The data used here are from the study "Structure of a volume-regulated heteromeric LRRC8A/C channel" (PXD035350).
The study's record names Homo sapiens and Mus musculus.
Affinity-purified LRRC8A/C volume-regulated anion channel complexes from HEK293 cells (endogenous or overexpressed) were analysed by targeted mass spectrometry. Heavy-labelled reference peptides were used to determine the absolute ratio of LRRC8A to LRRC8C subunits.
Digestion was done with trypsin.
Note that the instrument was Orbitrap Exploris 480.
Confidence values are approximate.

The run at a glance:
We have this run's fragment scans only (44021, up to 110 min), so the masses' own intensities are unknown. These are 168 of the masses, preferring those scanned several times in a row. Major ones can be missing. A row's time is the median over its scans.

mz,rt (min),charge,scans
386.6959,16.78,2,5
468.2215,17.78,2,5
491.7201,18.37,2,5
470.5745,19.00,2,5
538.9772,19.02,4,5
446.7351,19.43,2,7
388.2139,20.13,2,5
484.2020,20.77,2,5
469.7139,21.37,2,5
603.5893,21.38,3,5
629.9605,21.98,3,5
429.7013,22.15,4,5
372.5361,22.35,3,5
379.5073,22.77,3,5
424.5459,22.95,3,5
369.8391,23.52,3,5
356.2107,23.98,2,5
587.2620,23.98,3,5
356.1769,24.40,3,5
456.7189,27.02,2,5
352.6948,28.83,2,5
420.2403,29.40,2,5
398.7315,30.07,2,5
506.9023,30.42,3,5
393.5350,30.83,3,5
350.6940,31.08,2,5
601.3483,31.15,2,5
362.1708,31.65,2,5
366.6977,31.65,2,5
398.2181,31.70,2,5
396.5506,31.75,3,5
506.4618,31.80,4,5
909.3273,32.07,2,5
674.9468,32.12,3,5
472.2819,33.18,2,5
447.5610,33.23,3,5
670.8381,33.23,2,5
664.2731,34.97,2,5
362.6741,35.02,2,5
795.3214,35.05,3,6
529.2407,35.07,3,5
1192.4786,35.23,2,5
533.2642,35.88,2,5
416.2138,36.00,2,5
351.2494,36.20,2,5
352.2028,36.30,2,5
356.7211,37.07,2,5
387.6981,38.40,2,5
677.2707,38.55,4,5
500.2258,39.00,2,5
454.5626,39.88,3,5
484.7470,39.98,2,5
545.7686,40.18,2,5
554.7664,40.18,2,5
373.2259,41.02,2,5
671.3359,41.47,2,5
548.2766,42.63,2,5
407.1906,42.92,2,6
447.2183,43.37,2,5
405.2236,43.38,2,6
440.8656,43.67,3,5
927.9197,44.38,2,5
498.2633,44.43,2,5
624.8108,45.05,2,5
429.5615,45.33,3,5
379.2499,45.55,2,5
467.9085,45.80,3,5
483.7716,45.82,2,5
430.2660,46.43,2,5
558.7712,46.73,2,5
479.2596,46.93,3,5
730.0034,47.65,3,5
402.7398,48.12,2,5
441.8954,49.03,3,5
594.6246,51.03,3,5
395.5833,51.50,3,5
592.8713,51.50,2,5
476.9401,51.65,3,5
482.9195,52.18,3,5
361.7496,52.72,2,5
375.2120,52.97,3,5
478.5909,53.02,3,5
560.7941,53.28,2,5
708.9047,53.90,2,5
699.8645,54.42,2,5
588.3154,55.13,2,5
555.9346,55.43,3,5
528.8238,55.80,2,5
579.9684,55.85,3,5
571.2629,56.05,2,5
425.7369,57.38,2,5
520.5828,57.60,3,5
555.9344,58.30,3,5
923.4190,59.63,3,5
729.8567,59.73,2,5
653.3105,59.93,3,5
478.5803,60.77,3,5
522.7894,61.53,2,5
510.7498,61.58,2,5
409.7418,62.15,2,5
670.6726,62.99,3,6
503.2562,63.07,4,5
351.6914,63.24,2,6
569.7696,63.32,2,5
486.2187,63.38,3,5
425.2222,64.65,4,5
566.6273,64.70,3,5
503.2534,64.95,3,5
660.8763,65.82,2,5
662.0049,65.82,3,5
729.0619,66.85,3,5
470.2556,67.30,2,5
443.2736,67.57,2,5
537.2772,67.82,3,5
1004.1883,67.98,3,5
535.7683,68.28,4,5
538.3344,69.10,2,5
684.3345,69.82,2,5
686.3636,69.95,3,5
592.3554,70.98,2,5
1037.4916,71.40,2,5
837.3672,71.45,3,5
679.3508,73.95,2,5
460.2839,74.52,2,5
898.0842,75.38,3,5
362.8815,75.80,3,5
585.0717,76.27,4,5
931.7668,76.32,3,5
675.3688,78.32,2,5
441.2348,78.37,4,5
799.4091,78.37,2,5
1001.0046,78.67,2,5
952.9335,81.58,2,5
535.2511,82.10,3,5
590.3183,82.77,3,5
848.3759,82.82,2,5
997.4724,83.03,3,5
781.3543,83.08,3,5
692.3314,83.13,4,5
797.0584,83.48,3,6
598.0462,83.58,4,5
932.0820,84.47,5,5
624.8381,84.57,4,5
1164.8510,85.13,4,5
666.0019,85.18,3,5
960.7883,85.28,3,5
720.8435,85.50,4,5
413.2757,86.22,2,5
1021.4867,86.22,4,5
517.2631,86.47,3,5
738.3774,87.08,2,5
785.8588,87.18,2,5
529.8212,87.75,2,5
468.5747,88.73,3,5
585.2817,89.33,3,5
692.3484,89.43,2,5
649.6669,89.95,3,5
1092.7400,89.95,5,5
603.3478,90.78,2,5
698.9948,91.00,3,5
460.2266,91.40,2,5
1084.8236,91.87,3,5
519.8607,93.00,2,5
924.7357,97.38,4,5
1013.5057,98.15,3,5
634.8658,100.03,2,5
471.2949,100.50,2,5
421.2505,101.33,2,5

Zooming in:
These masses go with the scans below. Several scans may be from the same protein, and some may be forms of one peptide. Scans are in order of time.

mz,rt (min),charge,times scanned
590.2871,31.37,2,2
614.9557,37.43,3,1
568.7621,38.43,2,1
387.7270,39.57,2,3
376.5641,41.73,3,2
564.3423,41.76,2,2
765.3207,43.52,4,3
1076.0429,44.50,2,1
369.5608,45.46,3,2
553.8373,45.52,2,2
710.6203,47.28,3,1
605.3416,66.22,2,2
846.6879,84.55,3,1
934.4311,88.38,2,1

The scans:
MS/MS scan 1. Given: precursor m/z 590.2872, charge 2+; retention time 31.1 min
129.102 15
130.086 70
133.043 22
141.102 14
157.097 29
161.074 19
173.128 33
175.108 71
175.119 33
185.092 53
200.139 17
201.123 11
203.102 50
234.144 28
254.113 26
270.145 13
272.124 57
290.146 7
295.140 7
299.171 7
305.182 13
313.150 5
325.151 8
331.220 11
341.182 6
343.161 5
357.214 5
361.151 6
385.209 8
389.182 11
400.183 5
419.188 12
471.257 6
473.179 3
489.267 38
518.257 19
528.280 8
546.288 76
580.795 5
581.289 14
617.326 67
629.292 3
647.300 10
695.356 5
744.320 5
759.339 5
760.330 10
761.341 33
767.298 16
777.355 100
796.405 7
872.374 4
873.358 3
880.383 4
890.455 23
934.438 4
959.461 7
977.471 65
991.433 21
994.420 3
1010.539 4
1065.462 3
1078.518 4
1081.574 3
Interpreted peaks: 234.144 (y2 +SK), 305.182 (y3 +A), 489.267 (y5 +PS), 546.288 (y6 +G), 617.326 (y7 +A), 777.355 (y8 +C[Carbamidomethyl]), 389.182 (y8^2), 977.471 (y10 +SL), 1078.518 (y11 +T), 203.102 (b2 +TT), 129.102 (y1-H2O), 130.086 (y1-NH3), 471.257 (y5-H2O), 528.280 (y6-H2O), 759.339 (y8-H2O), 760.330 (y8-NH3), 959.461 (y10-H2O), 185.092 (b2-H2O), 272.124 (b3-H2O), 385.209 (b4-H2O), 175.108 (a2), 173.128 (SL-CO internal), 201.123 (SL internal), 313.150 (AGPS internal), 343.161 (PSAS internal), 361.151 (SLC[Carbamidomethyl] internal), 133.043 (C(cam) immonium)
Peptide call: TTSLC[Carbamidomethyl]AGPSASK 0.99
Source protein: Kanadaptin (SLC4A1AP, Q9BWU0)
Probable second peptide in the scan: GMTENEVEDR, 2+, precursor 590.25. Ions: 175.119 (y1), 290.146 (y2), 419.188 (y3), 518.257 (y4), 647.300 (y5), 761.341 (y6), 991.433 (y8)

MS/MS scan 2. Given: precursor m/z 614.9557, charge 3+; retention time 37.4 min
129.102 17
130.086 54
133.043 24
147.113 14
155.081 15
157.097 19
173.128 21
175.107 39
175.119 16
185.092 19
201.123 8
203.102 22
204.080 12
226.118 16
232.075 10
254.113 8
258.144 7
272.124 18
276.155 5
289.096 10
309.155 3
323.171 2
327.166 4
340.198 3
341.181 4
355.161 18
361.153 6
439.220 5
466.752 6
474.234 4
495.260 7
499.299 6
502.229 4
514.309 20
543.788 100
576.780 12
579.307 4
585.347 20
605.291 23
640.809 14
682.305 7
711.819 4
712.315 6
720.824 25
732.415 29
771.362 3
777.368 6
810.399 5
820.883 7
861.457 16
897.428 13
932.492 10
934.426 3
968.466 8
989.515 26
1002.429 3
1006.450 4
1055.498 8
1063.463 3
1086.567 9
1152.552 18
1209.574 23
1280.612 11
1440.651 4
Compared with scan 1, the neutral mass is about 663.29 Da heavier. The peaks in common include that scan's b2. Shifted by that mass: scan 1's y2 to 897.428 (y7 here), y3 to 968.466 (y8 here), y5 to 1152.552 (y10 here), y6 to 1209.574 (y11 here), y7 to 1280.612 (y12 here).
Interpreted peaks: 147.113 (y1 +K), 276.155 (y2 +E), 439.220 (y3 +Y), 682.305 (y5 +NE), 810.399 (y6 +K), 897.428 (y7 +S), 968.466 (y8 +A), 1055.498 (y9 +S), 1152.552 (y10 +P), 576.780 (y10^2), 1209.574 (y11 +G), 605.291 (y11^2), 1280.612 (y12 +A), 640.809 (y12^2), 1440.651 (y13 +C[Carbamidomethyl]), 720.824 (y13^2), 777.368 (y14^2 +L), 820.883 (y15^2 +S), 203.102 (b2 +TT), 129.102 (y1-H2O), 130.086 (y1-NH3), 258.144 (y2-H2O), 711.819 (y13-H2O^2), 712.315 (y13-NH3^2), 185.092 (b2-H2O), 272.124 (b3-H2O), 175.107 (a2), 155.081 (GP internal), 173.128 (SL-CO internal), 201.123 (SL internal), 204.080 (C[Carbamidomethyl]A-CO internal), 226.118 (AGP internal), 232.075 (C[Carbamidomethyl]A internal), 289.096 (C[Carbamidomethyl]AG internal), 361.153 (SLC[Carbamidomethyl] internal), 133.043 (C(cam) immonium)
Peptide call: TTSLC[Carbamidomethyl]AGPSASKNEYEK 0.99
Source protein: Kanadaptin (SLC4A1AP, Q9BWU0)
Probable second peptide in the scan: AAPGAEFAPNKR, 2+, precursor 614.83. Ions: 175.119 (y1), 514.309 (y4), 585.347 (y5), 732.415 (y6), 861.457 (y7), 932.492 (y8), 989.515 (y9), 1086.567 (y10)

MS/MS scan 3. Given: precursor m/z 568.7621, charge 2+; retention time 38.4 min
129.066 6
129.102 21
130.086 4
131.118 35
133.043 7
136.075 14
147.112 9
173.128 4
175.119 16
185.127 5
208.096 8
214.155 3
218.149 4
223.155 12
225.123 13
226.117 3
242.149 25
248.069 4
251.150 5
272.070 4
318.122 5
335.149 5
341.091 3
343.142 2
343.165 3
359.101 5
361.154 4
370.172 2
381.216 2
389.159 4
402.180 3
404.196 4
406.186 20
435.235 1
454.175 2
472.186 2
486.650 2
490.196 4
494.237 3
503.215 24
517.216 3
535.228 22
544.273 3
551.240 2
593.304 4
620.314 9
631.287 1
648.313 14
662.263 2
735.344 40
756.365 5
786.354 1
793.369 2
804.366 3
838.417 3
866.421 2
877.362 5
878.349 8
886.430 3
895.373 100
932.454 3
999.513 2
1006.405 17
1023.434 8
Interpreted peaks: 175.119 (y1 +R), 335.149 (y2 +C[Carbamidomethyl]), 406.186 (y3 +A), 535.228 (y4 +E), 648.313 (y5 +L), 735.344 (y6 +S), 895.373 (y7 +C[Carbamidomethyl]), 1023.434 (y8 +Q), 242.149 (b2 +IQ), 402.180 (b3 +C[Carbamidomethyl]), 318.122 (y2-NH3), 389.159 (y3-NH3), 517.216 (y4-H2O), 631.287 (y5-NH3), 877.362 (y7-H2O), 878.349 (y7-NH3), 1006.405 (y8-NH3), 503.215 (y8-H2O^2), 225.123 (b2-NH3), 472.186 (b4-NH3), 214.155 (a2), 248.069 (C[Carbamidomethyl]S internal), 343.142 (C[Carbamidomethyl]SL-H2O internal), 361.154 (C[Carbamidomethyl]SL internal), 490.196 (C[Carbamidomethyl]SLE internal), 133.043 (C(cam) immonium)
Peptide call: IQC[Carbamidomethyl]SLEAC[Carbamidomethyl]R 0.99
Source protein: Kanadaptin (SLC4A1AP, Q9BWU0)

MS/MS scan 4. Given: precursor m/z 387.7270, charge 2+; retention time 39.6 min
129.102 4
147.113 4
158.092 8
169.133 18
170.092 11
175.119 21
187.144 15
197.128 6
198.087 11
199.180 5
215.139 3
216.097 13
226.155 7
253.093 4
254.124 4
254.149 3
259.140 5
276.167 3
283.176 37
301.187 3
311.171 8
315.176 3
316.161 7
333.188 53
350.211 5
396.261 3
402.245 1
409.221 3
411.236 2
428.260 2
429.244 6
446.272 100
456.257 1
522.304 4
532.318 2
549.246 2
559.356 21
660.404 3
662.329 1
Interpreted peaks: 175.119 (y1 +R), 276.167 (y2 +T), 333.188 (y3 +G), 446.272 (y4 +L), 559.356 (y5 +I), 660.404 (y6 +T), 216.097 (b3 +GGT), 158.092 (y1-NH3), 259.140 (y2-NH3), 315.176 (y3-H2O), 316.161 (y3-NH3), 428.260 (y4-H2O), 429.244 (y4-NH3), 350.211 (y7-H2O^2), 198.087 (b3-H2O), 311.171 (b4-H2O), 187.144 (TI-CO internal), 197.128 (TI-H2O internal), 215.139 (TI internal)
Peptide call: GGTILGTR 0.99
Source protein: Kanadaptin (SLC4A1AP, Q9BWU0)

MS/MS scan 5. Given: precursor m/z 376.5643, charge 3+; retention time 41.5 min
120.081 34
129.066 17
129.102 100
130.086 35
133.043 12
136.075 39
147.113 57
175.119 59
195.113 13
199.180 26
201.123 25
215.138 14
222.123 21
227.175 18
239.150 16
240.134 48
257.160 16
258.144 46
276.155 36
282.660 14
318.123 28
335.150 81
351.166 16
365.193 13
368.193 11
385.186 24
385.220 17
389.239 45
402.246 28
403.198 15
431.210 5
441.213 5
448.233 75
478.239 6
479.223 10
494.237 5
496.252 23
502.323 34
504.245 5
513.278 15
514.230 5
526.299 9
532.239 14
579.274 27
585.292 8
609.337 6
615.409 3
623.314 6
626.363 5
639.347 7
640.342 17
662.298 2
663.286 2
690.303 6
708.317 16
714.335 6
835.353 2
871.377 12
Interpreted peaks: 147.113 (y1 +K), 276.155 (y2 +E), 389.239 (y3 +L), 502.323 (y4 +L), 615.409 (y5 +I), 257.160 (b2 +KQ), 385.220 (b3 +Q), 513.278 (b4 +Q), 626.363 (b5 +I), 129.102 (y1-H2O), 130.086 (y1-NH3), 258.144 (y2-H2O), 239.150 (b2-H2O), 240.134 (b2-NH3), 120.081 (b2-H2O^2), 368.193 (b3-NH3), 496.252 (b4-NH3), 609.337 (b5-NH3)
Peptide call: KQQQILLEK 0.99
Source protein: Kanadaptin (SLC4A1AP, Q9BWU0)

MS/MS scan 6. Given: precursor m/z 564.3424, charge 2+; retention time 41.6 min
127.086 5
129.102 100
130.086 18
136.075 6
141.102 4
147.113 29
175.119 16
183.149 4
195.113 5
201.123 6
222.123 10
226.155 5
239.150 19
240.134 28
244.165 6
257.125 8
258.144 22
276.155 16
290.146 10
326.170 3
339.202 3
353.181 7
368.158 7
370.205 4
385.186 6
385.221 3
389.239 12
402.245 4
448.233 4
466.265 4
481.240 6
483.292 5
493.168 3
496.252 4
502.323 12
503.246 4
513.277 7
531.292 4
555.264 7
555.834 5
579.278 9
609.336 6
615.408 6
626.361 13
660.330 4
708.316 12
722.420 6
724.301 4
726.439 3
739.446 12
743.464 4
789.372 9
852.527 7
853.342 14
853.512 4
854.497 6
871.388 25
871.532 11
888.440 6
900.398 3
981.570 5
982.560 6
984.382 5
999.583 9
The same neutral mass as scan 5, at another charge and at about the same time. Shared peaks include that scan's b3, b4, b5, y1, y2, y3, y4 and y5.
Interpreted peaks: 147.113 (y1 +K), 276.155 (y2 +E), 389.239 (y3 +L), 502.323 (y4 +L), 615.408 (y5 +I), 743.464 (y6 +Q), 871.532 (y7 +Q), 999.583 (y8 +Q), 385.221 (b3 +KQQ), 513.277 (b4 +Q), 626.361 (b5 +I), 739.446 (b6 +L), 852.527 (b7 +L), 981.570 (b8 +E), 129.102 (y1-H2O), 130.086 (y1-NH3), 258.144 (y2-H2O), 726.439 (y6-NH3), 853.512 (y7-H2O), 854.497 (y7-NH3), 982.560 (y8-NH3), 239.150 (b2-H2O), 240.134 (b2-NH3), 496.252 (b4-NH3), 609.336 (b5-NH3), 722.420 (b6-NH3), 555.834 (parent-NH3^2), 257.125 (QQ internal), 370.205 (QQI internal), 483.292 (QQIL internal)
Peptide call: KQQQILLEK 0.99
Source protein: Kanadaptin (SLC4A1AP, Q9BWU0)

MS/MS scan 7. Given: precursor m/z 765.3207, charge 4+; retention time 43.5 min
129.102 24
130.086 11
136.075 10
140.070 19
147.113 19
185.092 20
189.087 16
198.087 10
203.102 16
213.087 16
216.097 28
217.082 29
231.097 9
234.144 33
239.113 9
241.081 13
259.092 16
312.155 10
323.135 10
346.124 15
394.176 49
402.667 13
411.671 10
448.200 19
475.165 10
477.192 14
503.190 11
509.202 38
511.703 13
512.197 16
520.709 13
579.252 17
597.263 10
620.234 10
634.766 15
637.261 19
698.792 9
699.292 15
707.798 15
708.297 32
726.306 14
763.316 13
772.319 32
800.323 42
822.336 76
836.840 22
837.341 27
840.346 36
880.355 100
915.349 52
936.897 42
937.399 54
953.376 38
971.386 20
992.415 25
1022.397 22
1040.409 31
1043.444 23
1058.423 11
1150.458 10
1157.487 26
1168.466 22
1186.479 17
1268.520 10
Interpreted peaks: 147.113 (y1 +K), 234.144 (y2 +S), 394.176 (y3 +C[Carbamidomethyl]), 509.202 (y4 +D), 637.261 (y5 +Q), 800.323 (y6 +Y), 915.349 (y7 +D), 1043.444 (y8 +K), 1157.487 (y9 +N), 579.252 (y9^2), 707.798 (y11^2 +EQ), 772.319 (y12^2 +E), 836.840 (y13^2 +E), 880.355 (y14^2 +S), 936.897 (y15^2 +L), 231.097 (b2 +ET), 597.263 (b5 +QTH), 726.306 (b6 +E), 840.346 (b7 +N), 971.386 (b8 +M), 1058.423 (b9 +S), 1186.479 (b10 +Q), 129.102 (y1-H2O), 130.086 (y1-NH3), 620.234 (y5-NH3), 1268.520 (y10-NH3), 634.766 (y10-NH3^2), 698.792 (y11-H2O^2), 763.316 (y12-H2O^2), 992.415 (y16-NH3^2), 213.087 (b2-H2O), 708.297 (b6-H2O), 822.336 (b7-H2O), 411.671 (b7-H2O^2), 953.376 (b8-H2O), 477.192 (b8-H2O^2), 1040.409 (b9-H2O), 520.709 (b9-H2O^2), 1168.466 (b10-H2O), 203.102 (a2), 189.087 (SE-CO internal), 198.087 (SQ-H2O internal), 216.097 (SQ internal), 217.082 (SE internal), 239.113 (TH internal), 241.081 (EE-H2O internal), 259.092 (EE internal), 346.124 (SEE internal), 475.165 (SEEE internal), 136.075 (Y immonium), 699.292 (y11-H2O^2 13C), 837.341 (y13^2 13C), 937.399 (y15^2 13C)
Peptide call: ETQTHENMSQLSEEEQNKDYQDC[Carbamidomethyl]SK 0.99
Source protein: Kanadaptin (SLC4A1AP, Q9BWU0)

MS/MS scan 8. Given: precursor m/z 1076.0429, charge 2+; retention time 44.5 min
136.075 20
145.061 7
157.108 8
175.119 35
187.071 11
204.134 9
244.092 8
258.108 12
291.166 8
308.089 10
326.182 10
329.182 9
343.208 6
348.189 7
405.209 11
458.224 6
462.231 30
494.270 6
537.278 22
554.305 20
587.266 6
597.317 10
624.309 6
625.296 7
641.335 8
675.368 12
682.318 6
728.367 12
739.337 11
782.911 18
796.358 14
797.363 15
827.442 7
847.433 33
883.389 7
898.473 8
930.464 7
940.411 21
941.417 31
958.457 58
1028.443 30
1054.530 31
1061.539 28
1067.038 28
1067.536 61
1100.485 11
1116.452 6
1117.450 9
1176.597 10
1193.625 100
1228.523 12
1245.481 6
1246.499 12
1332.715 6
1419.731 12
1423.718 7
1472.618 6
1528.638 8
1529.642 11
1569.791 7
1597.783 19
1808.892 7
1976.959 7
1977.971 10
Interpreted peaks: 175.119 (y1 +R), 343.208 (y3 +PA), 554.305 (y6 +PGG), 641.335 (y7 +S), 728.367 (y8 +S), 827.442 (y9 +V), 898.473 (y10 +A), 1193.625 (y13 +PPT), 597.317 (y13^2), 675.368 (y14^2 +R), 782.911 (y16^2 +QS), 847.433 (y17^2 +E), 329.182 (b3 +SLQ), 458.224 (b4 +E), 587.266 (b5 +E), 958.457 (b8 +QSR), 1423.718 (b13), 1597.783 (b15 +SS), 1976.959 (b20), 157.108 (y1-H2O), 326.182 (y3-NH3), 537.278 (y6-NH3), 624.309 (y7-NH3), 1176.597 (y13-NH3), 1419.731 (y15-NH3), 930.464 (a8), 1569.791 (a15), 1067.038 (parent-H2O^2), 1067.536 (parent-NH3^2), 258.108 (QE internal), 1977.971 (b20 13C)
Peptide call: SLQEEQSRPPTAVSSPGGPAR 0.99
Source protein: Kanadaptin (SLC4A1AP, Q9BWU0)
Probable second peptide in the scan: GGSGGSHGGGSGFGGESGGSYGGGEEASGSGGGYGGGSGK, 3+, precursor 1075.10. Ions: 204.134 (y2), 291.166 (y3), 348.189 (y4), 405.209 (y5), 462.231 (y6), 625.296 (y7), 682.318 (y8), 739.337 (y9), 796.358 (y10), 883.389 (y11), 940.411 (y12), 1245.481 (b16)

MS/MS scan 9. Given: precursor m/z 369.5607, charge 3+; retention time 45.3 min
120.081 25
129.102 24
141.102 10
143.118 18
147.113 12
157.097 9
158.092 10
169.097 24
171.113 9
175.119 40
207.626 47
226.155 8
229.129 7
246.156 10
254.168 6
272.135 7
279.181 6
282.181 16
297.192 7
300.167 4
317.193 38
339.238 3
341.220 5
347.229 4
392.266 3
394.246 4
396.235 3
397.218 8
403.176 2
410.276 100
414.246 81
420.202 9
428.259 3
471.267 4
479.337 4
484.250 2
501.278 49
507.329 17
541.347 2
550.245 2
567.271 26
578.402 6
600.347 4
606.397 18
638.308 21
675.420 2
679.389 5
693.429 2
Interpreted peaks: 175.119 (y1 +R), 246.156 (y2 +A), 317.193 (y3 +A), 414.246 (y4 +P), 207.626 (y4^2), 501.278 (y5 +S), 600.347 (y6 +V), 226.155 (b2 +KP), 297.192 (b3 +A), 410.276 (b4 +L), 507.329 (b5 +P), 254.168 (b5^2), 606.397 (b6 +V), 693.429 (b7 +S), 158.092 (y1-NH3), 229.129 (y2-NH3), 300.167 (y3-NH3), 396.235 (y4-H2O), 397.218 (y4-NH3), 484.250 (y5-NH3), 679.389 (y7-H2O), 279.181 (b3-H2O), 392.266 (b4-H2O), 675.420 (b7-H2O), 479.337 (a5), 578.402 (a6), 141.102 (PA-CO internal), 169.097 (PA internal), 282.181 (PAL internal)
Peptide call: KPALPVSPAAR 0.99
Source protein: Kanadaptin (SLC4A1AP, Q9BWU0)

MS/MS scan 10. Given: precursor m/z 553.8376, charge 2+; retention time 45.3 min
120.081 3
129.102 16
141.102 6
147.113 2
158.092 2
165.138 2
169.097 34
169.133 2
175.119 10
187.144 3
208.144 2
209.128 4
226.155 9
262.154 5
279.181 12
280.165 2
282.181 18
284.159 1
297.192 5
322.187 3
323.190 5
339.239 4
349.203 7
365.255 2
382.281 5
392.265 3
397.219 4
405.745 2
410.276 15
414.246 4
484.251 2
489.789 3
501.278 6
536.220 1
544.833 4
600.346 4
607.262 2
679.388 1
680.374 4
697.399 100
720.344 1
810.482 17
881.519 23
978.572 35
The same neutral mass as scan 9, in a different charge state and at about the same time. Shared peaks include scan 9's b2, b3, b4, y1, y4, y5 and y6.
Interpreted peaks: 175.119 (y1 +R), 414.246 (y4 +PAA), 501.278 (y5 +S), 600.346 (y6 +V), 697.399 (y7 +P), 349.203 (y7^2), 810.482 (y8 +L), 405.745 (y8^2), 881.519 (y9 +A), 978.572 (y10 +P), 489.789 (y10^2), 226.155 (b2 +KP), 297.192 (b3 +A), 410.276 (b4 +L), 158.092 (y1-NH3), 397.219 (y4-NH3), 484.251 (y5-NH3), 679.388 (y7-H2O), 680.374 (y7-NH3), 208.144 (b2-H2O), 209.128 (b2-NH3), 279.181 (b3-H2O), 280.165 (b3-NH3), 392.265 (b4-H2O), 382.281 (a4), 544.833 (parent-H2O^2), 141.102 (PA-CO internal), 169.097 (PA internal), 282.181 (PAL internal), 284.159 (PVS internal)
Peptide call: KPALPVSPAAR 0.99
Source protein: Kanadaptin (SLC4A1AP, Q9BWU0)

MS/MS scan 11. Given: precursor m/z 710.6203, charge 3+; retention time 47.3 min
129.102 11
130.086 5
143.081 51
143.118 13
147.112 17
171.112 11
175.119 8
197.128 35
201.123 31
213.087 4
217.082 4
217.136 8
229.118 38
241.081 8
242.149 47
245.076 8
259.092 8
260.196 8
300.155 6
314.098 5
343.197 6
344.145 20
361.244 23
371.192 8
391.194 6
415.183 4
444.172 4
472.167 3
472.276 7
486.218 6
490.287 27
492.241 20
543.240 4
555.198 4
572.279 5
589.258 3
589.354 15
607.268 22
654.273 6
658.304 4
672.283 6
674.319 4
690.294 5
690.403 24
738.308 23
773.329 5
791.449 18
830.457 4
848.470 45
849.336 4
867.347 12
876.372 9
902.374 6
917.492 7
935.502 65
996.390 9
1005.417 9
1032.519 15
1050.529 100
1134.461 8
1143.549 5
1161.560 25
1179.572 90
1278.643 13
Interpreted peaks: 175.119 (y1 +R), 391.194 (y3 +SE), 492.241 (y4 +T), 607.268 (y5 +D), 738.308 (y6 +M), 867.347 (y7 +E), 996.390 (y8 +E), 674.319 (b6), 876.372 (b8 +SD), 1005.417 (b9 +E), 1134.461 (b10 +E), 589.258 (y5-H2O), 849.336 (y7-H2O)
Peptide call: KMLGEDSDEEEEMDTSER 0.90
Source protein: Kanadaptin (SLC4A1AP, Q9BWU0)
Probable second peptide in the scan: AAVEDSGTTVETIK, 2+, precursor 710.86. Ions: 143.081 (b2), 147.112 (y1), 242.149 (b3), 260.196 (y2), 361.244 (y3), 371.192 (b4), 486.218 (b5), 490.287 (y4), 589.354 (y5), 690.403 (y6), 791.449 (y7), 848.470 (y8), 935.502 (y9), 1050.529 (y10), 1179.572 (y11), 1278.643 (y12)

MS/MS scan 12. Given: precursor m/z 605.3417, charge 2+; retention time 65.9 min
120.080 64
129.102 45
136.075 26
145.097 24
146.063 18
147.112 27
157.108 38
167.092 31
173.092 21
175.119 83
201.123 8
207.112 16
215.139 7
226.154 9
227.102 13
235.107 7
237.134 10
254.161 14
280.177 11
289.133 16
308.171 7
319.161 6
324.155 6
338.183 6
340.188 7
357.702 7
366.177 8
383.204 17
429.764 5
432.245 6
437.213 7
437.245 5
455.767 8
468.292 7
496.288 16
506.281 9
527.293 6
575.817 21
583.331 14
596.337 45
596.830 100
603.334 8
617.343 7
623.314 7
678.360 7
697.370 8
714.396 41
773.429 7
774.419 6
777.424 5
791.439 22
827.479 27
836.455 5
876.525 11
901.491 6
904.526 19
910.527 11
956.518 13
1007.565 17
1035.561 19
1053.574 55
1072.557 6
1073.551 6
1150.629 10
Interpreted peaks: 175.119 (y1 +R), 617.343 (y5), 714.396 (y6 +P), 357.702 (y6^2), 827.479 (y7 +L), 956.518 (y8 +E), 1053.574 (y9 +P), 527.293 (y9^2), 254.161 (b2 +RP), 383.204 (b3 +E), 496.288 (b4 +L), 791.439 (b7 +PPT), 904.526 (b8 +L), 1035.561 (b9 +M), 157.108 (y1-H2O), 289.133 (y2-NH3), 697.370 (y6-NH3), 237.134 (b2-NH3), 366.177 (b3-NH3), 773.429 (b7-H2O), 774.419 (b7-NH3), 468.292 (a4), 876.525 (a8), 1007.565 (a9), 596.337 (parent-H2O^2), 596.830 (parent-NH3^2), 215.139 (TL internal), 227.102 (PE internal), 340.188 (PEL internal)
Peptide call: RPELPPTLMR 0.99
Source protein: Kanadaptin (SLC4A1AP, Q9BWU0)

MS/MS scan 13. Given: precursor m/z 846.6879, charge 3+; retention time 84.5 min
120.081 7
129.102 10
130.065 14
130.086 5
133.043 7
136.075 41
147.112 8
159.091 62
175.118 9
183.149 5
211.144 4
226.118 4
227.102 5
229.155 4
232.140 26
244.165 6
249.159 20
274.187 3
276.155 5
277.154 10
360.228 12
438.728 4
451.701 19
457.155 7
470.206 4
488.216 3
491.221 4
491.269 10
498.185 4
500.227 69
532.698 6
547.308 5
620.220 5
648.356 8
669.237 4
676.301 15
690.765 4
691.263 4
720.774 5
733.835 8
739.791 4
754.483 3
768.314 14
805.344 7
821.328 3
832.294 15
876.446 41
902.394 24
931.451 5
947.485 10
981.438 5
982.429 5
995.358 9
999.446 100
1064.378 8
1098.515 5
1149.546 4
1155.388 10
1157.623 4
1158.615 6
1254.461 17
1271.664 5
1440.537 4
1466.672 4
Interpreted peaks: 175.118 (y1 +R), 232.140 (y2 +G), 491.221 (y5 +SGD), 676.301 (y7 +GQ), 805.344 (y8 +E), 902.394 (y9 +P), 451.701 (y9^2), 999.446 (y10 +P), 500.227 (y10^2), 1098.515 (y11 +V), 620.220 (b5), 832.294 (b7 +PD), 995.358 (b8 +Y), 1155.388 (b9 +C[Carbamidomethyl]), 1254.461 (b10 +V), 1440.537 (b11 +W), 981.438 (y10-H2O), 982.429 (y10-NH3), 227.102 (PE internal), 457.155 (PEDD internal), 669.237 (PEDDPD internal), 821.328 (PDYC[Carbamidomethyl]VW internal), 133.043 (C(cam) immonium), 136.075 (Y immonium), 159.091 (W immonium)
Peptide call: YPEDDPDYC[Carbamidomethyl]VWVPPEGQSGDGR 0.99
Source protein: Kanadaptin (SLC4A1AP, Q9BWU0)

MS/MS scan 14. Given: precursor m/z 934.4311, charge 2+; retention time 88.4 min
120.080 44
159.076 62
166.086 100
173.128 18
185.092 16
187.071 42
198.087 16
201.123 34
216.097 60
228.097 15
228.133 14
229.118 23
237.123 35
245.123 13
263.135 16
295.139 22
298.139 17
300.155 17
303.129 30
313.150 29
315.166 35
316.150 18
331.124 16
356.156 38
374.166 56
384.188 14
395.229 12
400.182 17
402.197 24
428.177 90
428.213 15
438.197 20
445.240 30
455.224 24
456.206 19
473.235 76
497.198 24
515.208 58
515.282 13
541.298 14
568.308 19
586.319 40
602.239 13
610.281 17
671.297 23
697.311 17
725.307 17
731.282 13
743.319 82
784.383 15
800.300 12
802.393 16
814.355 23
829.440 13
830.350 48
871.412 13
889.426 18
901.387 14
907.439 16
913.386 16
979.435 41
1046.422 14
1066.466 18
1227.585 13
Interpreted peaks: 166.086 (y1 +F), 237.123 (y2 +A), 979.435 (y9), 1066.466 (y10 +S), 159.076 (b2 +AS), 374.166 (b4 +SQ), 473.235 (b5 +V), 586.319 (b6 +L), 802.393 (b8 +SE), 889.426 (b9 +S), 228.097 (b3-H2O), 356.156 (b4-H2O), 455.224 (b5-H2O), 456.206 (b5-NH3), 568.308 (b6-H2O), 784.383 (b8-H2O), 871.412 (b9-H2O), 445.240 (a5), 295.139 (PSQ-H2O internal), 298.139 (DSL-H2O internal), 300.155 (LDA internal), 303.129 (SSQ internal), 313.150 (PSQ internal), 315.166 (SQV internal), 316.150 (DSL internal), 331.124 (SQD internal), 400.182 (SPSQ internal), 402.197 (SSQV internal), 428.177 (PSQD internal), 515.208 (PSQDS internal), 120.080 (F immonium)
Peptide call: ASSQVLSESPSQDSLDAF 0.90
Source protein: Kanadaptin (SLC4A1AP, Q9BWU0)

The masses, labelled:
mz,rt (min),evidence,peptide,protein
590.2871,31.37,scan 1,TTSLC[Carbamidomethyl]AGPSASK,SLC4A1AP
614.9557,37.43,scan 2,TTSLC[Carbamidomethyl]AGPSASKNEYEK,SLC4A1AP
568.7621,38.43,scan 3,IQC[Carbamidomethyl]SLEAC[Carbamidomethyl]R,SLC4A1AP
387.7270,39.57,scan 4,GGTILGTR,SLC4A1AP
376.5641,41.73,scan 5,KQQQILLEK,SLC4A1AP
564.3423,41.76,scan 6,KQQQILLEK,SLC4A1AP
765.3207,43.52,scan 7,ETQTHENMSQLSEEEQNKDYQDC[Carbamidomethyl]SK,SLC4A1AP
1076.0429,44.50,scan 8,SLQEEQSRPPTAVSSPGGPAR,SLC4A1AP
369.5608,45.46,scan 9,KPALPVSPAAR,SLC4A1AP
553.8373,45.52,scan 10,KPALPVSPAAR,SLC4A1AP
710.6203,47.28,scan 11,KMLGEDSDEEEEMDTSER,SLC4A1AP
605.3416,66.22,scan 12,RPELPPTLMR,SLC4A1AP
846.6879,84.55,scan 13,YPEDDPDYC[Carbamidomethyl]VWVPPEGQSGDGR,SLC4A1AP
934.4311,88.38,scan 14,ASSQVLSESPSQDSLDAF,SLC4A1AP

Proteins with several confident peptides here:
- Scans 1, 2, 3, 4, 5, 6, 7, 8, 9, 10, 11, 12, 13 and 14: 12 peptides of Kanadaptin (SLC4A1AP, Q9BWU0). These scans cover residues 22-32, 76-96, 120-127, 243-269, 374-382, 468-485, 577-586, 647-688 and 712-733 of its 742 residues.